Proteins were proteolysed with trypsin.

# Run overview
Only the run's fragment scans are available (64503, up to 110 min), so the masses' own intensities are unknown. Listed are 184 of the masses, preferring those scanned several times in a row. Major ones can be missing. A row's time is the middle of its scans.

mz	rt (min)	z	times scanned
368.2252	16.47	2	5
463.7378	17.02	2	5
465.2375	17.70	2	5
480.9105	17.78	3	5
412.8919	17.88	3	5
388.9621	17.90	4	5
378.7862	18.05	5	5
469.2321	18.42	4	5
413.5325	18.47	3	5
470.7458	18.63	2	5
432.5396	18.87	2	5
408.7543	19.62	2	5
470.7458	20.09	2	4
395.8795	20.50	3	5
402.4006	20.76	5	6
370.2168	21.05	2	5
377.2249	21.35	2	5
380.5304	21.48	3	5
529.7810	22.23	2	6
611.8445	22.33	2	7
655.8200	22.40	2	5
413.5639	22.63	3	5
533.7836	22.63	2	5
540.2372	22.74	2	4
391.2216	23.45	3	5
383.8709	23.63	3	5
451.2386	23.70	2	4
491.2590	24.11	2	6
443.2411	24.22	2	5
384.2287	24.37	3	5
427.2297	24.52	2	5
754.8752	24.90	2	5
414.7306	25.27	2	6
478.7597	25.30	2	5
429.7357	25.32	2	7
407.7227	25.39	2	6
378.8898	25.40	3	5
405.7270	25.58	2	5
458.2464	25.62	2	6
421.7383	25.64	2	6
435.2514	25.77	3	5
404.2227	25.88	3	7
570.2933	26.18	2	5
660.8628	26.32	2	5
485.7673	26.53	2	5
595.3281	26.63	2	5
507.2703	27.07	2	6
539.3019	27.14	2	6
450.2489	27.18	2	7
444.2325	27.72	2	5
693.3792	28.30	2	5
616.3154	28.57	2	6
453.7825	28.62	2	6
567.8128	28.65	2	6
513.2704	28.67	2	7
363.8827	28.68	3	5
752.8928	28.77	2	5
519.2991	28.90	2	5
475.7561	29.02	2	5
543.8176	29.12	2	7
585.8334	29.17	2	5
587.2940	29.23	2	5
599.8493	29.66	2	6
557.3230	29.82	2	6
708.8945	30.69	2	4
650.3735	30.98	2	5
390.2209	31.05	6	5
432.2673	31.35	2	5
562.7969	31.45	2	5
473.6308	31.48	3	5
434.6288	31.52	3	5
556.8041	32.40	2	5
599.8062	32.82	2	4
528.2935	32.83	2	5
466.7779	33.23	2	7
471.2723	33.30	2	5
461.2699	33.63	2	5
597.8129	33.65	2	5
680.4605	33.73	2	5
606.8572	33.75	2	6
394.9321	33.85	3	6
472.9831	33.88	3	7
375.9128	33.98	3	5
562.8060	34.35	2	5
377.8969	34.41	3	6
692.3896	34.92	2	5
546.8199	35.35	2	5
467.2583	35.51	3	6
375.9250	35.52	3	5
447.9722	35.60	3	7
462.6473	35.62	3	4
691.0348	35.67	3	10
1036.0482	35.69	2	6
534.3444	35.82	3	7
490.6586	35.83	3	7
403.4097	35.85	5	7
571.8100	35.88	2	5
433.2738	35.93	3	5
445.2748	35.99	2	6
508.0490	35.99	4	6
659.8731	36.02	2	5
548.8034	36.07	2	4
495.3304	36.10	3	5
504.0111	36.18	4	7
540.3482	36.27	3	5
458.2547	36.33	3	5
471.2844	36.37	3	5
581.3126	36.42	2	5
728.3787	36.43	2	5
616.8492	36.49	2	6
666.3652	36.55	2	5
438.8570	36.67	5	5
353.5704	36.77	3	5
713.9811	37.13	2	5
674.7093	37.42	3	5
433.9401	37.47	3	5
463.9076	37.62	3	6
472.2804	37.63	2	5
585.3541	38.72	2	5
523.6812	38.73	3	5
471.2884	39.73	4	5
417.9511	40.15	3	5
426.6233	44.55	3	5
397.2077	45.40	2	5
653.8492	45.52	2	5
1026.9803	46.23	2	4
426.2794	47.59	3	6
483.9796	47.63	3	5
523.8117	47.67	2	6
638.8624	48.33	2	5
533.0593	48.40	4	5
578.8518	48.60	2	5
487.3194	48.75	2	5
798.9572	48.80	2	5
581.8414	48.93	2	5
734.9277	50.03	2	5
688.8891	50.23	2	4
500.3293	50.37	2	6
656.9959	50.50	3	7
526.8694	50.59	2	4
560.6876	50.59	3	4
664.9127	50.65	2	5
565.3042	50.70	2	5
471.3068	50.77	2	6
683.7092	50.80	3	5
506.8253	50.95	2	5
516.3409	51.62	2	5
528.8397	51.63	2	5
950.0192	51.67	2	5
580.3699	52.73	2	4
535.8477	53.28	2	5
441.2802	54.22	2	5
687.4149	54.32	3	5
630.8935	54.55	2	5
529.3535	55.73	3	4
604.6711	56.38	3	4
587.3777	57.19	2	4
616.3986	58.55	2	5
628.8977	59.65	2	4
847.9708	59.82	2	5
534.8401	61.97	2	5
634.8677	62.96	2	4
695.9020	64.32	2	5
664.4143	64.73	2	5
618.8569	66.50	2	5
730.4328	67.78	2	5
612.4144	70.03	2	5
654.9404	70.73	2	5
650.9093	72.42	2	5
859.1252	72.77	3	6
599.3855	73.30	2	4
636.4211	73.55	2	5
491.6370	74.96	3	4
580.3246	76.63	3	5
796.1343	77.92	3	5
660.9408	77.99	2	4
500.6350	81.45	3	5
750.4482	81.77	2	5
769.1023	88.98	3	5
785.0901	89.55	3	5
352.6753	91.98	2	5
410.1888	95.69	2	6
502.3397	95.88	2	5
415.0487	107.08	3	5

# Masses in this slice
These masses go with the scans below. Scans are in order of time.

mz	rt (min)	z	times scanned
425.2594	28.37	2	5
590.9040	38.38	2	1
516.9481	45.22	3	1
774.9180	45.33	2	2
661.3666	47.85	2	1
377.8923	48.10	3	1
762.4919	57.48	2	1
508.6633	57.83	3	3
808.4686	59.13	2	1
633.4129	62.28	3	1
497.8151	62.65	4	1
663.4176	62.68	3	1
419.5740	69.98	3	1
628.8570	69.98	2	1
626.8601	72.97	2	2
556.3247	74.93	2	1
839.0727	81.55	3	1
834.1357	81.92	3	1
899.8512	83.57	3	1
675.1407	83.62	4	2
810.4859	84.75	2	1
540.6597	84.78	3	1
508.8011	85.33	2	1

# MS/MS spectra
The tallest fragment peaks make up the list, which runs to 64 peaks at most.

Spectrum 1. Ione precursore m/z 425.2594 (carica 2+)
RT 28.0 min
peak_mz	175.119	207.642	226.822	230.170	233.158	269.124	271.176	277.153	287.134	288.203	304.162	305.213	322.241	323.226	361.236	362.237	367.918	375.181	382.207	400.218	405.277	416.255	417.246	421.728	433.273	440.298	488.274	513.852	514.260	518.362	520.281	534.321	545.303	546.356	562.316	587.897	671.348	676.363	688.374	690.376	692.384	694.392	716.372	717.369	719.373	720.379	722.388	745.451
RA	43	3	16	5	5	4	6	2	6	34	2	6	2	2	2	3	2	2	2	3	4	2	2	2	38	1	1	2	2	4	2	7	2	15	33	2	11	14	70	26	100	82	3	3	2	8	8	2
Matched peaks: no ion series assigned
Top hit: unassigned

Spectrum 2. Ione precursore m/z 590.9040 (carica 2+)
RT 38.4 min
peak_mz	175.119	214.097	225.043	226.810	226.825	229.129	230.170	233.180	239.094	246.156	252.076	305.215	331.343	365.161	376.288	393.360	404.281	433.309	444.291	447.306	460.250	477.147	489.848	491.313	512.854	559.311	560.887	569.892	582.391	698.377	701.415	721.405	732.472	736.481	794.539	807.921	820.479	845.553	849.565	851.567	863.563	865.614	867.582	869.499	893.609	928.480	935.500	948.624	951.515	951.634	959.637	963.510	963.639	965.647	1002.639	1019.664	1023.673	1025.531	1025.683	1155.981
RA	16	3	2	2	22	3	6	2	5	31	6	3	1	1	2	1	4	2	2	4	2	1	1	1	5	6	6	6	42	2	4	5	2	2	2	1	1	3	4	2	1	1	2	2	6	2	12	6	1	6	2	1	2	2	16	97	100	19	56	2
Matched peaks: no ion series assigned
Top hit: none found

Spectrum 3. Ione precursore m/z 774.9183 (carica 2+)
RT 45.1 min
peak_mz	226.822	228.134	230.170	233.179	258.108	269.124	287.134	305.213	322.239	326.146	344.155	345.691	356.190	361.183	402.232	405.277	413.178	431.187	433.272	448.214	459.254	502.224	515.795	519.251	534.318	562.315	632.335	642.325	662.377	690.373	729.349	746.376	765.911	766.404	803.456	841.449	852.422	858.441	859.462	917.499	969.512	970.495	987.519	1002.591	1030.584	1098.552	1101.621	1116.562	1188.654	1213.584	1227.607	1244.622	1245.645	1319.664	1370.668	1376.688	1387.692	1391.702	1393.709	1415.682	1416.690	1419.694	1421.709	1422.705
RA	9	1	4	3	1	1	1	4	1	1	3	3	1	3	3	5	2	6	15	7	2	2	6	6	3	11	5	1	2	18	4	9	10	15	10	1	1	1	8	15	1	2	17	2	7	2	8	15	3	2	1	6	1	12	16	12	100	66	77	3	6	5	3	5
Matched peaks: y3 at 361.183 | y4 at 448.214 | y5 at 519.251 | y6 at 632.335 | y7 at 746.376 | y8 at 859.462 | y9 at 987.519 | y10 at 1116.562 | b1 at 433.272 | b2 at 562.315 | b3 at 690.373 | b4 at 803.456 | b5 at 917.499 | b6 at 1030.584 | b7 at 1101.621 | b8 at 1188.654 | y2-NH3 at 287.134 | y3-NH3 at 344.155 | y4-NH3 at 431.187 | y5-NH3 at 502.224 | y7-NH3 at 729.349 | y8-H2O at 841.449 | y9-H2O at 969.512 | y9-NH3 at 970.495 | y10-H2O at 1098.552 | a1 at 405.277 | a2 at 534.318 | a3 at 662.377 | a6 at 1002.591 | precursor-H2O++ at 765.911 | precursor-NH3++ at 766.404 | int QIN at 356.190 | tag ion at 305.213
Top hit: [+304.2071]-QEQINLASGER, secure, 99%

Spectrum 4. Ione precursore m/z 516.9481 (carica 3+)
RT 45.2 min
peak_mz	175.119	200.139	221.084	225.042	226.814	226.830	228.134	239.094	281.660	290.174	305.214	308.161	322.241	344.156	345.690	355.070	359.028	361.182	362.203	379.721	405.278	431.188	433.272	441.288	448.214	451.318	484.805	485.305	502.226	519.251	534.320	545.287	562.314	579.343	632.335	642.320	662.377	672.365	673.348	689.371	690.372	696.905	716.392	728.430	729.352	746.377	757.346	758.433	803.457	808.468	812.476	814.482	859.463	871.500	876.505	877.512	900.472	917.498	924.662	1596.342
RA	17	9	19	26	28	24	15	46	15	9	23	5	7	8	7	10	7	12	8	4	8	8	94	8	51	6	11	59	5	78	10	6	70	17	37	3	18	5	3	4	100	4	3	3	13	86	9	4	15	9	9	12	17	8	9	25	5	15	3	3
The same neutral mass as scan 3, at another charge and at about the same time. The peaks in common include scan 3's b4, b5, y3, y4, y5, y6, y7 and y8.
Matched peaks: y1 at 175.119 | y3 at 361.182 | y4 at 448.214 | y5 at 519.251 | y6 at 632.335 | y7 at 746.377 | y8 at 859.463 | b1 at 433.272 | b2 at 562.314 | b3 at 690.372 | b4 at 803.457 | b5 at 917.498 | y3-NH3 at 344.156 | y4-NH3 at 431.188 | y5-NH3 at 502.226 | y6-NH3++ at 308.161 | y7-NH3 at 729.352 | b2-NH3 at 545.287 | b3-H2O at 672.365 | b3-NH3 at 673.348 | b5-NH3 at 900.472 | a1 at 405.278 | a2 at 534.320 | a3 at 662.377 | int IN-CO at 200.139 | int IN at 228.134 | tag ion at 305.214
Top hit: [+304.2071]-QEQINLASGER, secure, 99%

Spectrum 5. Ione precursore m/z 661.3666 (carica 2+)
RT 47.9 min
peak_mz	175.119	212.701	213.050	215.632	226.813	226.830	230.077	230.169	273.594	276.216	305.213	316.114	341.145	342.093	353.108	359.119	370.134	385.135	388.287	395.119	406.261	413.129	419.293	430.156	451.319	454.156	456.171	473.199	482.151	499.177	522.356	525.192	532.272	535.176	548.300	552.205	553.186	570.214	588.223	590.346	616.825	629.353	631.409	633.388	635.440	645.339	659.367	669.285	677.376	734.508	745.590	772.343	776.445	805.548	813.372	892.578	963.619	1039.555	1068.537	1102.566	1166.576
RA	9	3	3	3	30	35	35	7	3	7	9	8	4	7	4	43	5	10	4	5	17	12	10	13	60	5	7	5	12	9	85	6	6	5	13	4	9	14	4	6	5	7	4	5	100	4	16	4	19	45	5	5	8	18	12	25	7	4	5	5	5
Matched peaks: y1 at 451.319 | y2 at 522.356 | y3 at 635.440 | y4 at 734.508 | y5 at 805.548 | y6 at 892.578 | y7 at 963.619 | b2 at 230.077 | b3 at 359.119 | b4 at 430.156 | b6 at 588.223 | b2-NH3 at 213.050 | b3-NH3 at 342.093 | b4-NH3 at 413.129 | b5-H2O at 499.177 | b6-H2O at 570.214 | b7-H2O at 669.285 | int DEA at 316.114 | tag ion at 305.213
Top hit: NDEASAVLAK[+304.2071], secure, 99%

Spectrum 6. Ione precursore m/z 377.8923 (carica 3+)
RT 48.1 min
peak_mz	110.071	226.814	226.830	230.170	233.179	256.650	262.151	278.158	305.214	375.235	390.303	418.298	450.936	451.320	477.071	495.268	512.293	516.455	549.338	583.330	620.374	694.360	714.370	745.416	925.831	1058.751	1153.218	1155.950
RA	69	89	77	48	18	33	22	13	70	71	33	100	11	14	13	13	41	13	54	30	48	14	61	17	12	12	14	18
Matched peaks: y2 at 262.151 | y3 at 375.235 | y4 at 512.293 | y4++ at 256.650 | y5 at 583.330 | y6 at 714.370 | b1 at 418.298 | b2 at 549.338 | b3 at 620.374 | y4-NH3 at 495.268 | a1 at 390.303 | immonium H at 110.071 | tag ion at 305.214
Top hit: [+304.2071]-IMAHLSR, secure, 99%

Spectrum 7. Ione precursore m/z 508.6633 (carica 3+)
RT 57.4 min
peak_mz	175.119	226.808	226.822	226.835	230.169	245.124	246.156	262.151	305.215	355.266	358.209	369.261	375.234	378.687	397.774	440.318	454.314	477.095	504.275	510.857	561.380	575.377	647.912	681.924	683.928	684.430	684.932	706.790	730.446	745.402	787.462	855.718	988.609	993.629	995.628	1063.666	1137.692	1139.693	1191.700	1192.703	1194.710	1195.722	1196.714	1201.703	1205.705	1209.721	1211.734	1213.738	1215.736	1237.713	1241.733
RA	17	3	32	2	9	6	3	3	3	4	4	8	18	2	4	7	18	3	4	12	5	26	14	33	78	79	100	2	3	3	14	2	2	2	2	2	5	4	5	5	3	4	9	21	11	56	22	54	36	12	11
Matched peaks: y1 at 175.119 | y2 at 262.151 | y3 at 375.234 | y4 at 504.275 | y6 at 730.446 | y7 at 787.462 | b1++ at 369.261 | b2++ at 397.774 | b3++ at 454.314 | b4++ at 510.857 | b5++ at 575.377 | y2-NH3 at 245.124 | y3-NH3 at 358.209 | tag ion at 305.215
Top hit: [+304.2071]-K[+304.2071]GIIELSR, secure, 99%

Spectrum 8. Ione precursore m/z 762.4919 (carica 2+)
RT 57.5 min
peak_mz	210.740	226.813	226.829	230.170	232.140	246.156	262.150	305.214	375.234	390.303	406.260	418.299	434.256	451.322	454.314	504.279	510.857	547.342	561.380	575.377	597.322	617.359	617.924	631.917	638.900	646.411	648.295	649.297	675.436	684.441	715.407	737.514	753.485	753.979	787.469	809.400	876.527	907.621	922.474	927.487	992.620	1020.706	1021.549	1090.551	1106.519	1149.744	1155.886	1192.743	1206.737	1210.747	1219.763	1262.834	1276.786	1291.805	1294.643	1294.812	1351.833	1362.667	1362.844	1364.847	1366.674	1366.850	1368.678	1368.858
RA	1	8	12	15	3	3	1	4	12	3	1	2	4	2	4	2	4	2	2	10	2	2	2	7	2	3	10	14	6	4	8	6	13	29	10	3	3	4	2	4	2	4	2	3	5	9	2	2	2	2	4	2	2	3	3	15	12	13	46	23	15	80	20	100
The same neutral mass as scan 7, at another charge and at about the same time. The peaks in common include scan 7's b4++, b5++, y2, y3, y4 and y7.
Matched peaks: y2 at 262.150 | y3 at 375.234 | y4 at 504.279 | y5 at 617.359 | y7 at 787.469 | b1 at 737.514 | b3 at 907.621 | b4 at 1020.706 | b4++ at 510.857 | b5 at 1149.744 | b5++ at 575.377 | b6 at 1262.834 | b6++ at 631.917 | b7++ at 675.436 | precursor-H2O++ at 753.485 | precursor-NH3++ at 753.979 | tag ion at 305.214
Top hit: [+304.2071]-K[+304.2071]GIIELSR, secure, 99%

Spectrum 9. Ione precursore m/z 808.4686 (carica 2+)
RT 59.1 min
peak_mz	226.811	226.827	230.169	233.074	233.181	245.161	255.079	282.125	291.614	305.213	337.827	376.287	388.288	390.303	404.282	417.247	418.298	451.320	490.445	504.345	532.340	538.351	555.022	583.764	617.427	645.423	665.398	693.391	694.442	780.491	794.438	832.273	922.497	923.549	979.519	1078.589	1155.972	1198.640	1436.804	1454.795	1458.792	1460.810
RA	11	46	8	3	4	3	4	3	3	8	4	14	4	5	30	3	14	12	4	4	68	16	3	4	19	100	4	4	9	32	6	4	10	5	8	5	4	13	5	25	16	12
Matched peaks: y1 at 451.320 | y2 at 538.351 | y4 at 694.442 | y6 at 923.549 | y9 at 1198.640 | b1 at 418.298 | b4 at 693.391 | b5 at 794.438 | b6 at 922.497 | b7 at 979.519 | b8 at 1078.589 | a1 at 390.303 | a4 at 665.398 | tag ion at 305.213
Top hit: [+304.2071]-LGSMTQGVSK[+304.2071], secure, 99%

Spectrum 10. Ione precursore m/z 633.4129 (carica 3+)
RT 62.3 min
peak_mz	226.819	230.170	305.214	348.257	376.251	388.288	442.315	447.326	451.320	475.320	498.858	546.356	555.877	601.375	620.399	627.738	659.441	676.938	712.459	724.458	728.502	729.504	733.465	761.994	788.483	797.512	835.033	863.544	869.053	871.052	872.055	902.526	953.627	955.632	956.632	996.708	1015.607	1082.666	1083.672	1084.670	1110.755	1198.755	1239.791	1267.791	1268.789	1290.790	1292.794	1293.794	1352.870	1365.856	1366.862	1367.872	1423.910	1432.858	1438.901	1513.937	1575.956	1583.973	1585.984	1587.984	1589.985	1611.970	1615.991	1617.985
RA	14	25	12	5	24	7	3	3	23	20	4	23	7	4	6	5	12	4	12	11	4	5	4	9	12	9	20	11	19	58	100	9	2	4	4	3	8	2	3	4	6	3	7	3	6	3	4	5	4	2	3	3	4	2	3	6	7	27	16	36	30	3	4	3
Matched peaks: y1 at 451.320 | y2++ at 442.315 | y3 at 996.708 | y3++ at 498.858 | y4 at 1110.755 | y4++ at 555.877 | y5 at 1239.791 | y5++ at 620.399 | y6 at 1352.870 | y6++ at 676.938 | y7 at 1423.910 | y7++ at 712.459 | y8++ at 761.994 | b1 at 376.251 | b2 at 475.320 | b3 at 546.356 | b4 at 659.441 | b5 at 788.483 | b6 at 902.526 | b7 at 1015.607 | b8++ at 724.458 | a1 at 348.257 | a2 at 447.326 | precursor-NH3+++ at 627.738 | tag ion at 305.214
Top hit: [+304.2071]-AVAIENLK[+304.2071]K[+304.2071], secure, 99%

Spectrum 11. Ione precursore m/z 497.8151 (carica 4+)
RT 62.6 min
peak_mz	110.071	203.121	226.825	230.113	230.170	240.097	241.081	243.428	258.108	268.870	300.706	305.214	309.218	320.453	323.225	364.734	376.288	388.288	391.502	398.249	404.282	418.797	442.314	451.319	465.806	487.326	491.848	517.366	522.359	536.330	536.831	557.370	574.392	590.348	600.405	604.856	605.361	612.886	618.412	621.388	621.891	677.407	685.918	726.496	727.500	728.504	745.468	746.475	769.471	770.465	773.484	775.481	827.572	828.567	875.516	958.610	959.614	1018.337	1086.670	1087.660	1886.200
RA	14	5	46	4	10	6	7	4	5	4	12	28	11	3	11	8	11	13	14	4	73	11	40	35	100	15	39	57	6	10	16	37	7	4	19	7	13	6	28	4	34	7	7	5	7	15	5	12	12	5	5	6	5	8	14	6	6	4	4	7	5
Matched peaks: y1 at 451.319 | y2++ at 442.314 | y3++ at 491.848 | y4++ at 557.370 | y5++ at 621.891 | y6++ at 685.918 | b1 at 404.282 | b2 at 517.366 | b3 at 618.412 | b4 at 746.475 | b5 at 875.516 | b8++ at 769.471 | y5-H2O++ at 612.886 | y6-NH3++ at 677.407 | b3-H2O at 600.405 | a1 at 376.288 | int TQ at 230.113 | int QE-H2O at 240.097 | int QE at 258.108 | tag ion at 305.214
Top hit: [+304.2071]-VLTQEMVK[+304.2071]K[+304.2071], secure, 99%

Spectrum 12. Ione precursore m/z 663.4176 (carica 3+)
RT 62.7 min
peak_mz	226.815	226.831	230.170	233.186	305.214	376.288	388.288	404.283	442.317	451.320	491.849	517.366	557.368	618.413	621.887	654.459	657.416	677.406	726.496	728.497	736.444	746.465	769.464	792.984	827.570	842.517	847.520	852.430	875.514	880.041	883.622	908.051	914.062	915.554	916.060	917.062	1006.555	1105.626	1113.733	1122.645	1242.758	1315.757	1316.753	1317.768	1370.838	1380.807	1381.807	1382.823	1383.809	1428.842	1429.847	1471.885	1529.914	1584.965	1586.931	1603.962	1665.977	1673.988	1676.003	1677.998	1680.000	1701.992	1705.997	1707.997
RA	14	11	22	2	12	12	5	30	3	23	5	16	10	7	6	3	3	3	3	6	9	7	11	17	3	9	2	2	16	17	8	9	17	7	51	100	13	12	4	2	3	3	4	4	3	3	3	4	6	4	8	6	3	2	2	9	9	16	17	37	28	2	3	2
The same neutral mass as scan 11, in a different charge state and at about the same time. Recurring here: scan 11's b4, b5, b8++, y1, y2++, y3++, y4++ and y5++.
Matched peaks: y1 at 451.320 | y2 at 883.622 | y2++ at 442.317 | y3++ at 491.849 | y4 at 1113.733 | y4++ at 557.368 | y5++ at 621.887 | y6 at 1370.838 | y7 at 1471.885 | y7++ at 736.444 | y8 at 1584.965 | y8++ at 792.984 | b1 at 404.283 | b2 at 517.366 | b3 at 618.413 | b4 at 746.465 | b5 at 875.514 | b6 at 1006.555 | b7 at 1105.626 | b8++ at 769.464 | y6-NH3++ at 677.406 | a1 at 376.288 | a5 at 847.520 | precursor-H2O+++ at 657.416 | tag ion at 305.214
Top hit: [+304.2071]-VLTQEMVK[+304.2071]K[+304.2071], secure, 99%

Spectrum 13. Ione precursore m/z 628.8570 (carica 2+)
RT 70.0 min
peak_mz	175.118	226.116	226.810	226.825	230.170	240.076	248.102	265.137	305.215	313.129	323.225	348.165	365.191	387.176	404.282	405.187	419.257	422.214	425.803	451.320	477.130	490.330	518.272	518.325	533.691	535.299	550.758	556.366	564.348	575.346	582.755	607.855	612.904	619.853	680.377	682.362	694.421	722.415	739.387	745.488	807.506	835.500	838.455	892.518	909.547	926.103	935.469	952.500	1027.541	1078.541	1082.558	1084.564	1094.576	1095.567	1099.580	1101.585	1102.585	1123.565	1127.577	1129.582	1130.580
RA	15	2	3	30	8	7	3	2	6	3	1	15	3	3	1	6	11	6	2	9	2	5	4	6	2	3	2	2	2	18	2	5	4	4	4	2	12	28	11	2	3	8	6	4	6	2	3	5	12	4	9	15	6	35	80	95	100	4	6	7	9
Matched peaks: y1 at 175.118 | y2 at 365.191 | y3 at 422.214 | y4 at 535.299 | y5 at 682.362 | y6 at 739.387 | y7 at 838.455 | b1 at 419.257 | b2 at 518.325 | b3 at 575.346 | b4 at 722.415 | b5 at 835.500 | b6 at 892.518 | y2-NH3 at 348.165 | y3-NH3 at 405.187 | y4-NH3 at 518.272 | a2 at 490.330 | a4 at 694.421 | a5 at 807.506 | precursor-H2O++ at 619.853 | tag ion at 305.215
Top hit: [+304.2071]-NVGFIGW[+3.9949]R, probable, 90%

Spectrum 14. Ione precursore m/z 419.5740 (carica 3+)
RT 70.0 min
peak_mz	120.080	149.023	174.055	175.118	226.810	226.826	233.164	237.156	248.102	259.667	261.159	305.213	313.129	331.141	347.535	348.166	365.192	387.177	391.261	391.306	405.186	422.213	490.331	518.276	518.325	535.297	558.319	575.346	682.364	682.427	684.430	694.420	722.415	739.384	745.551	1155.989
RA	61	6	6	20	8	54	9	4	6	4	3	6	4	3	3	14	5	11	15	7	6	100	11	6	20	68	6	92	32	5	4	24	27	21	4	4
Same neutral mass as scan 13, at another charge and at about the same time. Recurring here: scan 13's b3, b4, y1, y2, y3, y4, y5 and y6.
Matched peaks: y1 at 175.118 | y2 at 365.192 | y3 at 422.213 | y4 at 535.297 | y5 at 682.364 | y6 at 739.384 | b2 at 518.325 | b3 at 575.346 | b4 at 722.415 | y2-NH3 at 348.166 | y3-NH3 at 405.186 | y4-NH3 at 518.276 | b3-NH3 at 558.319 | a1 at 391.261 | a2 at 490.331 | a4 at 694.420 | int FI-CO at 233.164 | int GW[+3.9949] at 248.102 | int FI at 261.159 | immonium F at 120.080 | tag ion at 305.213
Top hit: [+304.2071]-NVGFIGW[+3.9949]R, probable, 90%

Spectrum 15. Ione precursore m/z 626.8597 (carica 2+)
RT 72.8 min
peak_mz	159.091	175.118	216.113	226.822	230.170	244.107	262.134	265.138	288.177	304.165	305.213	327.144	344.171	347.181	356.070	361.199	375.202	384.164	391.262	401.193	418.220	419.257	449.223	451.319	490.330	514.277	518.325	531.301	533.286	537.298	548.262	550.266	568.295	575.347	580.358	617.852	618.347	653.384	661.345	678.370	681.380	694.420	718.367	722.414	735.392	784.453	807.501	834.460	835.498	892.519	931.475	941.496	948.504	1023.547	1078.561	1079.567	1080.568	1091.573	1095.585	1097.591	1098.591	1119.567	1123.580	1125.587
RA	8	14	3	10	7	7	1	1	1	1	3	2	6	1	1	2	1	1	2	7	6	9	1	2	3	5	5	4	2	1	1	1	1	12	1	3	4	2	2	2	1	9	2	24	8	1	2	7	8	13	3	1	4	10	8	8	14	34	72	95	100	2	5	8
Compared with scan 13, this peptide measures about 3.99 Da lighter. The peaks in common include scan 13's b1, b2, b3, b4, b5, b6 and y1. Shifted by that mass: that scan's y2 to 361.199, y3 to 418.220, y4 to 531.301, y5 to 678.370, y6 to 735.392.
Matched peaks: y1 at 175.118 | y2 at 361.199 | y3 at 418.220 | y4 at 531.301 | y5 at 678.370 | y6 at 735.392 | y7 at 834.460 | b1 at 419.257 | b2 at 518.325 | b3 at 575.347 | b4 at 722.414 | b5 at 835.498 | b6 at 892.519 | y2-NH3 at 344.171 | y3-NH3 at 401.193 | y4-NH3 at 514.277 | y5-NH3 at 661.345 | y6-NH3 at 718.367 | a1 at 391.262 | a2 at 490.330 | a4 at 694.420 | a5 at 807.501 | precursor-H2O++ at 617.852 | precursor-NH3++ at 618.347 | int VGF at 304.165 | int GFIG at 375.202 | immonium W at 159.091 | tag ion at 305.213
Top hit: [+304.2071]-NVGFIGWR, secure, 99%

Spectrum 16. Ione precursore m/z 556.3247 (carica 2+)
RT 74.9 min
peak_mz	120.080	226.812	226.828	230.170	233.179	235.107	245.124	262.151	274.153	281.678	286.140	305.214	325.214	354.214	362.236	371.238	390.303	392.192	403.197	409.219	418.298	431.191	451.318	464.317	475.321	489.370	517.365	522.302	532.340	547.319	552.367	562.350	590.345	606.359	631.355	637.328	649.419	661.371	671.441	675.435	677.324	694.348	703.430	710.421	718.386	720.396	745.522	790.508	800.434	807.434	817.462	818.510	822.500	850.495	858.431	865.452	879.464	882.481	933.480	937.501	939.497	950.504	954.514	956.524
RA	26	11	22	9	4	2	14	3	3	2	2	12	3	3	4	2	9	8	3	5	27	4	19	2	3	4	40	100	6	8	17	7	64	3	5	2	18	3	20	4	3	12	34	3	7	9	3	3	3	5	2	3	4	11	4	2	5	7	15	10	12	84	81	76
Matched peaks: y2 at 262.151 | y3 at 409.219 | y4 at 522.302 | y5 at 637.328 | y6 at 694.348 | b1 at 418.298 | b2 at 475.321 | b3 at 590.345 | b4 at 703.430 | b5 at 850.495 | y2-NH3 at 245.124 | y3-NH3 at 392.192 | y6-NH3 at 677.324 | a1 at 390.303 | a3 at 562.350 | a4 at 675.435 | a5 at 822.500 | precursor-H2O++ at 547.319 | int GDL at 286.140 | immonium F at 120.080 | tag ion at 305.214
Top hit: [+304.2071]-LGDLFSR, secure, 99%

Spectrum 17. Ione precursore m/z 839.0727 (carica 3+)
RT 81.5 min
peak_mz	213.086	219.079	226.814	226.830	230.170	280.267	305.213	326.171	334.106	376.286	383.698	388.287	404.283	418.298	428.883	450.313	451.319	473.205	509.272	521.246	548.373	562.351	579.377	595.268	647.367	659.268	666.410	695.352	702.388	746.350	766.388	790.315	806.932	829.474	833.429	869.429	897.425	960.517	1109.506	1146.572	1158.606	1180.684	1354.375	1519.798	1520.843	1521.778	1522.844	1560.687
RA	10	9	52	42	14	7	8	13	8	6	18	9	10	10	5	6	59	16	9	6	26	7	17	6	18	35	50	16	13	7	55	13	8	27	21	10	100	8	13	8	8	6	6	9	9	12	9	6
Matched peaks: y1 at 451.319 | y2 at 579.377 | y3 at 666.410 | y4 at 829.474 | y5 at 960.517 | y7 at 1146.572 | b2 at 509.272 | b3 at 695.352 | b4 at 766.388 | b5 at 897.425 | b7 at 1109.506 | y2-NH3 at 562.351 | b4-CH4SO at 702.388 | b5-CH4SO at 833.429 | a5 at 869.429 | int PD at 213.086 | int M[+15.9949]A at 219.079 | int PDL at 326.171 | int M[+15.9949]AD at 334.106 | int PDLM[+15.9949] at 473.205 | int PDLM[+15.9949]AD at 659.268 | tag ion at 305.213
Top hit: [+304.2071]-GM[+15.9949]WAMPDLM[+15.9949]ADMYSQK[+304.2071], secure, 98%

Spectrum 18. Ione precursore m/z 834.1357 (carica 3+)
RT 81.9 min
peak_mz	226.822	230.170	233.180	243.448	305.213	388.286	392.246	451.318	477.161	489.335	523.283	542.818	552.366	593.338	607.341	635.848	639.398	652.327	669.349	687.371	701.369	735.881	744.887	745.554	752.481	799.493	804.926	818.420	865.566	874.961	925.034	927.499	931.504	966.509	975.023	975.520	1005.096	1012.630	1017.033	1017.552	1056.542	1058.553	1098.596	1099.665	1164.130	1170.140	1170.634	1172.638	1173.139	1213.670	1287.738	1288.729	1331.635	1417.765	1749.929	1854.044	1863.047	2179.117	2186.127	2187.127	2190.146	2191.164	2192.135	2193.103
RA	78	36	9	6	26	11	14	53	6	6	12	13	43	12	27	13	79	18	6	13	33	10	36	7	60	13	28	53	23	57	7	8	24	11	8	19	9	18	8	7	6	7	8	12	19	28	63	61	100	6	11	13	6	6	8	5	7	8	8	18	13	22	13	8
Matched peaks: y1 at 451.318 | y2 at 552.366 | y3 at 639.398 | y4 at 752.481 | y5 at 865.566 | y6 at 1012.630 | y7 at 1099.665 | y9 at 1287.738 | y11++ at 925.034 | b1 at 392.246 | b2 at 523.283 | b3 at 652.327 | b4++ at 542.818 | b5 at 1213.670 | b5++ at 607.341 | b6++ at 635.848 | b7++ at 701.369 | b8++ at 744.887 | b9++ at 818.420 | b10++ at 874.961 | b11++ at 931.504 | b12++ at 975.023 | b8-H2O++ at 735.881 | b12-NH3++ at 966.509 | b13-NH3++ at 1017.033 | tag ion at 305.213 | b12++ isotope at 975.520
Top hit: [+304.2071]-SMEK[+304.2071]EGMSFLLSTK[+304.2071], secure, 99%

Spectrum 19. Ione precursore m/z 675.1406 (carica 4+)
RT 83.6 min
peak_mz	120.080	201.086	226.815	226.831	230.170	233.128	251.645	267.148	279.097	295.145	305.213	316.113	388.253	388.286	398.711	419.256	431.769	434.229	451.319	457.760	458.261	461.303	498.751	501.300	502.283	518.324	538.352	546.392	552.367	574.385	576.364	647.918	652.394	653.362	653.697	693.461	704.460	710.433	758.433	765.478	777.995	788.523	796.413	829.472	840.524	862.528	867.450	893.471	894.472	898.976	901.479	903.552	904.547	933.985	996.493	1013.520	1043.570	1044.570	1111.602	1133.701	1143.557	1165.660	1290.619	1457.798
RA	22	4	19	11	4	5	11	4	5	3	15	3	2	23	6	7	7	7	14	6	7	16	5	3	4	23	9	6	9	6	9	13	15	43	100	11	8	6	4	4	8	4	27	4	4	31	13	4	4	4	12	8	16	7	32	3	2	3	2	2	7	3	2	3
Matched peaks: y1 at 451.319 | y2 at 538.352 | y3 at 652.394 | y4 at 765.478 | y5 at 862.528 | y5++ at 431.769 | y6++ at 647.918 | y7++ at 704.460 | y8++ at 777.995 | b1 at 419.256 | b2 at 518.324 | b4 at 796.413 | b5 at 867.450 | b6 at 996.493 | b7 at 1143.557 | b8 at 1290.619 | b2-NH3 at 501.300 | int DAE at 316.113 | int FIK[+304.2071] at 693.461 | int FFIK[+304.2071] at 840.524 | immonium F at 120.080 | tag ion at 305.213
Top hit: [+304.2071]-NVYDAEFFIK[+304.2071]PLNSK[+304.2071], secure, 99%

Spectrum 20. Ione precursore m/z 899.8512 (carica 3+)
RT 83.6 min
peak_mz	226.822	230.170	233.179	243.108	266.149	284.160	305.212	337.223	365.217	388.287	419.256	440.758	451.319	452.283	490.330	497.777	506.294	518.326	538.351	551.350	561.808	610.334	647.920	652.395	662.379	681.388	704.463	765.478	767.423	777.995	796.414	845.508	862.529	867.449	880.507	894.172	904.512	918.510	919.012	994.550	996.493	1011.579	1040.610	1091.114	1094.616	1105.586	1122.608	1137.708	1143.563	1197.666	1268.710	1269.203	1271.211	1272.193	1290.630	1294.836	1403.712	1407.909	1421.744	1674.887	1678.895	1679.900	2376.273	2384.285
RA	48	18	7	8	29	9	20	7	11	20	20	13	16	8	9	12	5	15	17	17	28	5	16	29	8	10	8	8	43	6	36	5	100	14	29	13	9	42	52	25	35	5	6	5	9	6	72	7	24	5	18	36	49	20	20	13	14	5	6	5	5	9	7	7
Same neutral mass as scan 19, in a different charge state and at about the same time. Shared peaks include scan 19's y1, y2, y3, y4, y5, y6++, y7++ and y8++.
Matched peaks: y1 at 451.319 | y2 at 538.351 | y3 at 652.395 | y4 at 765.478 | y5 at 862.529 | y6 at 1294.836 | y6++ at 647.920 | y7 at 1407.909 | y7++ at 704.463 | y8++ at 777.995 | b1 at 419.256 | b2 at 518.326 | b3 at 681.388 | b4 at 796.414 | b5 at 867.449 | b6 at 996.493 | b7 at 1143.563 | b8 at 1290.630 | b9 at 1403.712 | b10++ at 918.510 | y5-NH3 at 845.508 | a2 at 490.330 | precursor-NH3+++ at 894.172 | tag ion at 305.212 | b10++ isotope at 919.012
Top hit: [+304.2071]-NVYDAEFFIK[+304.2071]PLNSK[+304.2071], secure, 99%

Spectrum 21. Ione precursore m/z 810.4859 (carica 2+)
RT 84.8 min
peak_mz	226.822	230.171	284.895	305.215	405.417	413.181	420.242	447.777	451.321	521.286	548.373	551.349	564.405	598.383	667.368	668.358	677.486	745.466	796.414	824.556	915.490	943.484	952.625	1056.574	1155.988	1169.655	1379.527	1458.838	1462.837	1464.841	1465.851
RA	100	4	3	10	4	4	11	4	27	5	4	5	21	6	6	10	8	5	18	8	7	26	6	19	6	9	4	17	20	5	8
Matched peaks: y1 at 451.321 | y2 at 564.405 | y3 at 677.486 | y4 at 824.556 | y5 at 952.625 | b1 at 420.242 | b2 at 521.286 | b3 at 668.358 | b4 at 796.414 | b5 at 943.484 | b6 at 1056.574 | b7 at 1169.655 | a5 at 915.490 | tag ion at 305.215
Top hit: [+304.2071]-DTFQFILK[+304.2071], secure, 99%

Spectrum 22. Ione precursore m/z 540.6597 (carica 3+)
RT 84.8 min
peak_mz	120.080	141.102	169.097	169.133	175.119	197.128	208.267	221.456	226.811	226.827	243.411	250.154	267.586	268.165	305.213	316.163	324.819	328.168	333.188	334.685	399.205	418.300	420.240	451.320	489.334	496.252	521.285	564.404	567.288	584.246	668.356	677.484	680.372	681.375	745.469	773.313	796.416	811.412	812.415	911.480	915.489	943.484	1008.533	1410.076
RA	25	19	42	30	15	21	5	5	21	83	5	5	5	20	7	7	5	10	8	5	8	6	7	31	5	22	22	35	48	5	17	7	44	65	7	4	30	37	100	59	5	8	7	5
The same neutral mass as scan 21, at another charge and at about the same time. Recurring here: scan 21's b1, b2, b3, b4, b5, y1, y2 and y3.
Matched peaks: y1 at 451.320 | y2 at 564.404 | y3 at 677.484 | b1 at 420.240 | b2 at 521.285 | b3 at 668.356 | b4 at 796.416 | b5 at 943.484 | a5 at 915.489 | immonium F at 120.080 | tag ion at 305.213
Top hit: [+304.2071]-DTFQFILK[+304.2071], secure, 99%

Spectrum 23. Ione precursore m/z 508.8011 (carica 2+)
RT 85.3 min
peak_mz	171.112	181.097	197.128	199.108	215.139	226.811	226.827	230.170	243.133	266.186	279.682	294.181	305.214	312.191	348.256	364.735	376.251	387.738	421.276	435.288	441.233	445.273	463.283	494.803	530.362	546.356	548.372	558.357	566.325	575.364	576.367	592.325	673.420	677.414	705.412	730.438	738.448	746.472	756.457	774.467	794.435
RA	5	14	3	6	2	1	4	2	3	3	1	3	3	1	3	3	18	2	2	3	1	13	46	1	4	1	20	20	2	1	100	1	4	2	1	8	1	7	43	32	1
Matched peaks: y2 at 215.139 | y4 at 441.233 | b3 at 576.367 | b4 at 673.420 | y2-H2O at 197.128 | b3-H2O at 558.357 | a3 at 548.372 | tag ion at 305.214
Top hit: [+304.2071]-SLAPEVP, favoured, 65%

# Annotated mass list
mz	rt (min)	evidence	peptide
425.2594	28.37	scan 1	not assigned
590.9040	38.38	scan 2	not assigned
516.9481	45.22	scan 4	[+304.2071]-QEQINLASGER
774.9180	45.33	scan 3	[+304.2071]-QEQINLASGER
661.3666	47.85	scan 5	NDEASAVLAK[+304.2071]
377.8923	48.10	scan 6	[+304.2071]-IMAHLSR
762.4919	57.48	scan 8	[+304.2071]-K[+304.2071]GIIELSR
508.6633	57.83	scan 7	[+304.2071]-K[+304.2071]GIIELSR
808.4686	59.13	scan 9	[+304.2071]-LGSMTQGVSK[+304.2071]
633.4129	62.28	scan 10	[+304.2071]-AVAIENLK[+304.2071]K[+304.2071]
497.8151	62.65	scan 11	[+304.2071]-VLTQEMVK[+304.2071]K[+304.2071]
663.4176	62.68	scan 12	[+304.2071]-VLTQEMVK[+304.2071]K[+304.2071]
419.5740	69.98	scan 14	[+304.2071]-NVGFIGW[+3.9949]R
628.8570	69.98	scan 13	[+304.2071]-NVGFIGW[+3.9949]R
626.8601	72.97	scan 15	[+304.2071]-NVGFIGWR
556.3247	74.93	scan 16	[+304.2071]-LGDLFSR
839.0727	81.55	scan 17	[+304.2071]-GM[+15.9949]WAMPDLM[+15.9949]ADMYSQK[+304.2071]
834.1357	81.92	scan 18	[+304.2071]-SMEK[+304.2071]EGMSFLLSTK[+304.2071]
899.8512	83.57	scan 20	[+304.2071]-NVYDAEFFIK[+304.2071]PLNSK[+304.2071]
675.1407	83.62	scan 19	[+304.2071]-NVYDAEFFIK[+304.2071]PLNSK[+304.2071]
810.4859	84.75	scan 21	[+304.2071]-DTFQFILK[+304.2071]
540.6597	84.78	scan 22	[+304.2071]-DTFQFILK[+304.2071]
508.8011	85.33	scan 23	[+304.2071]-SLAPEVP (uncertain)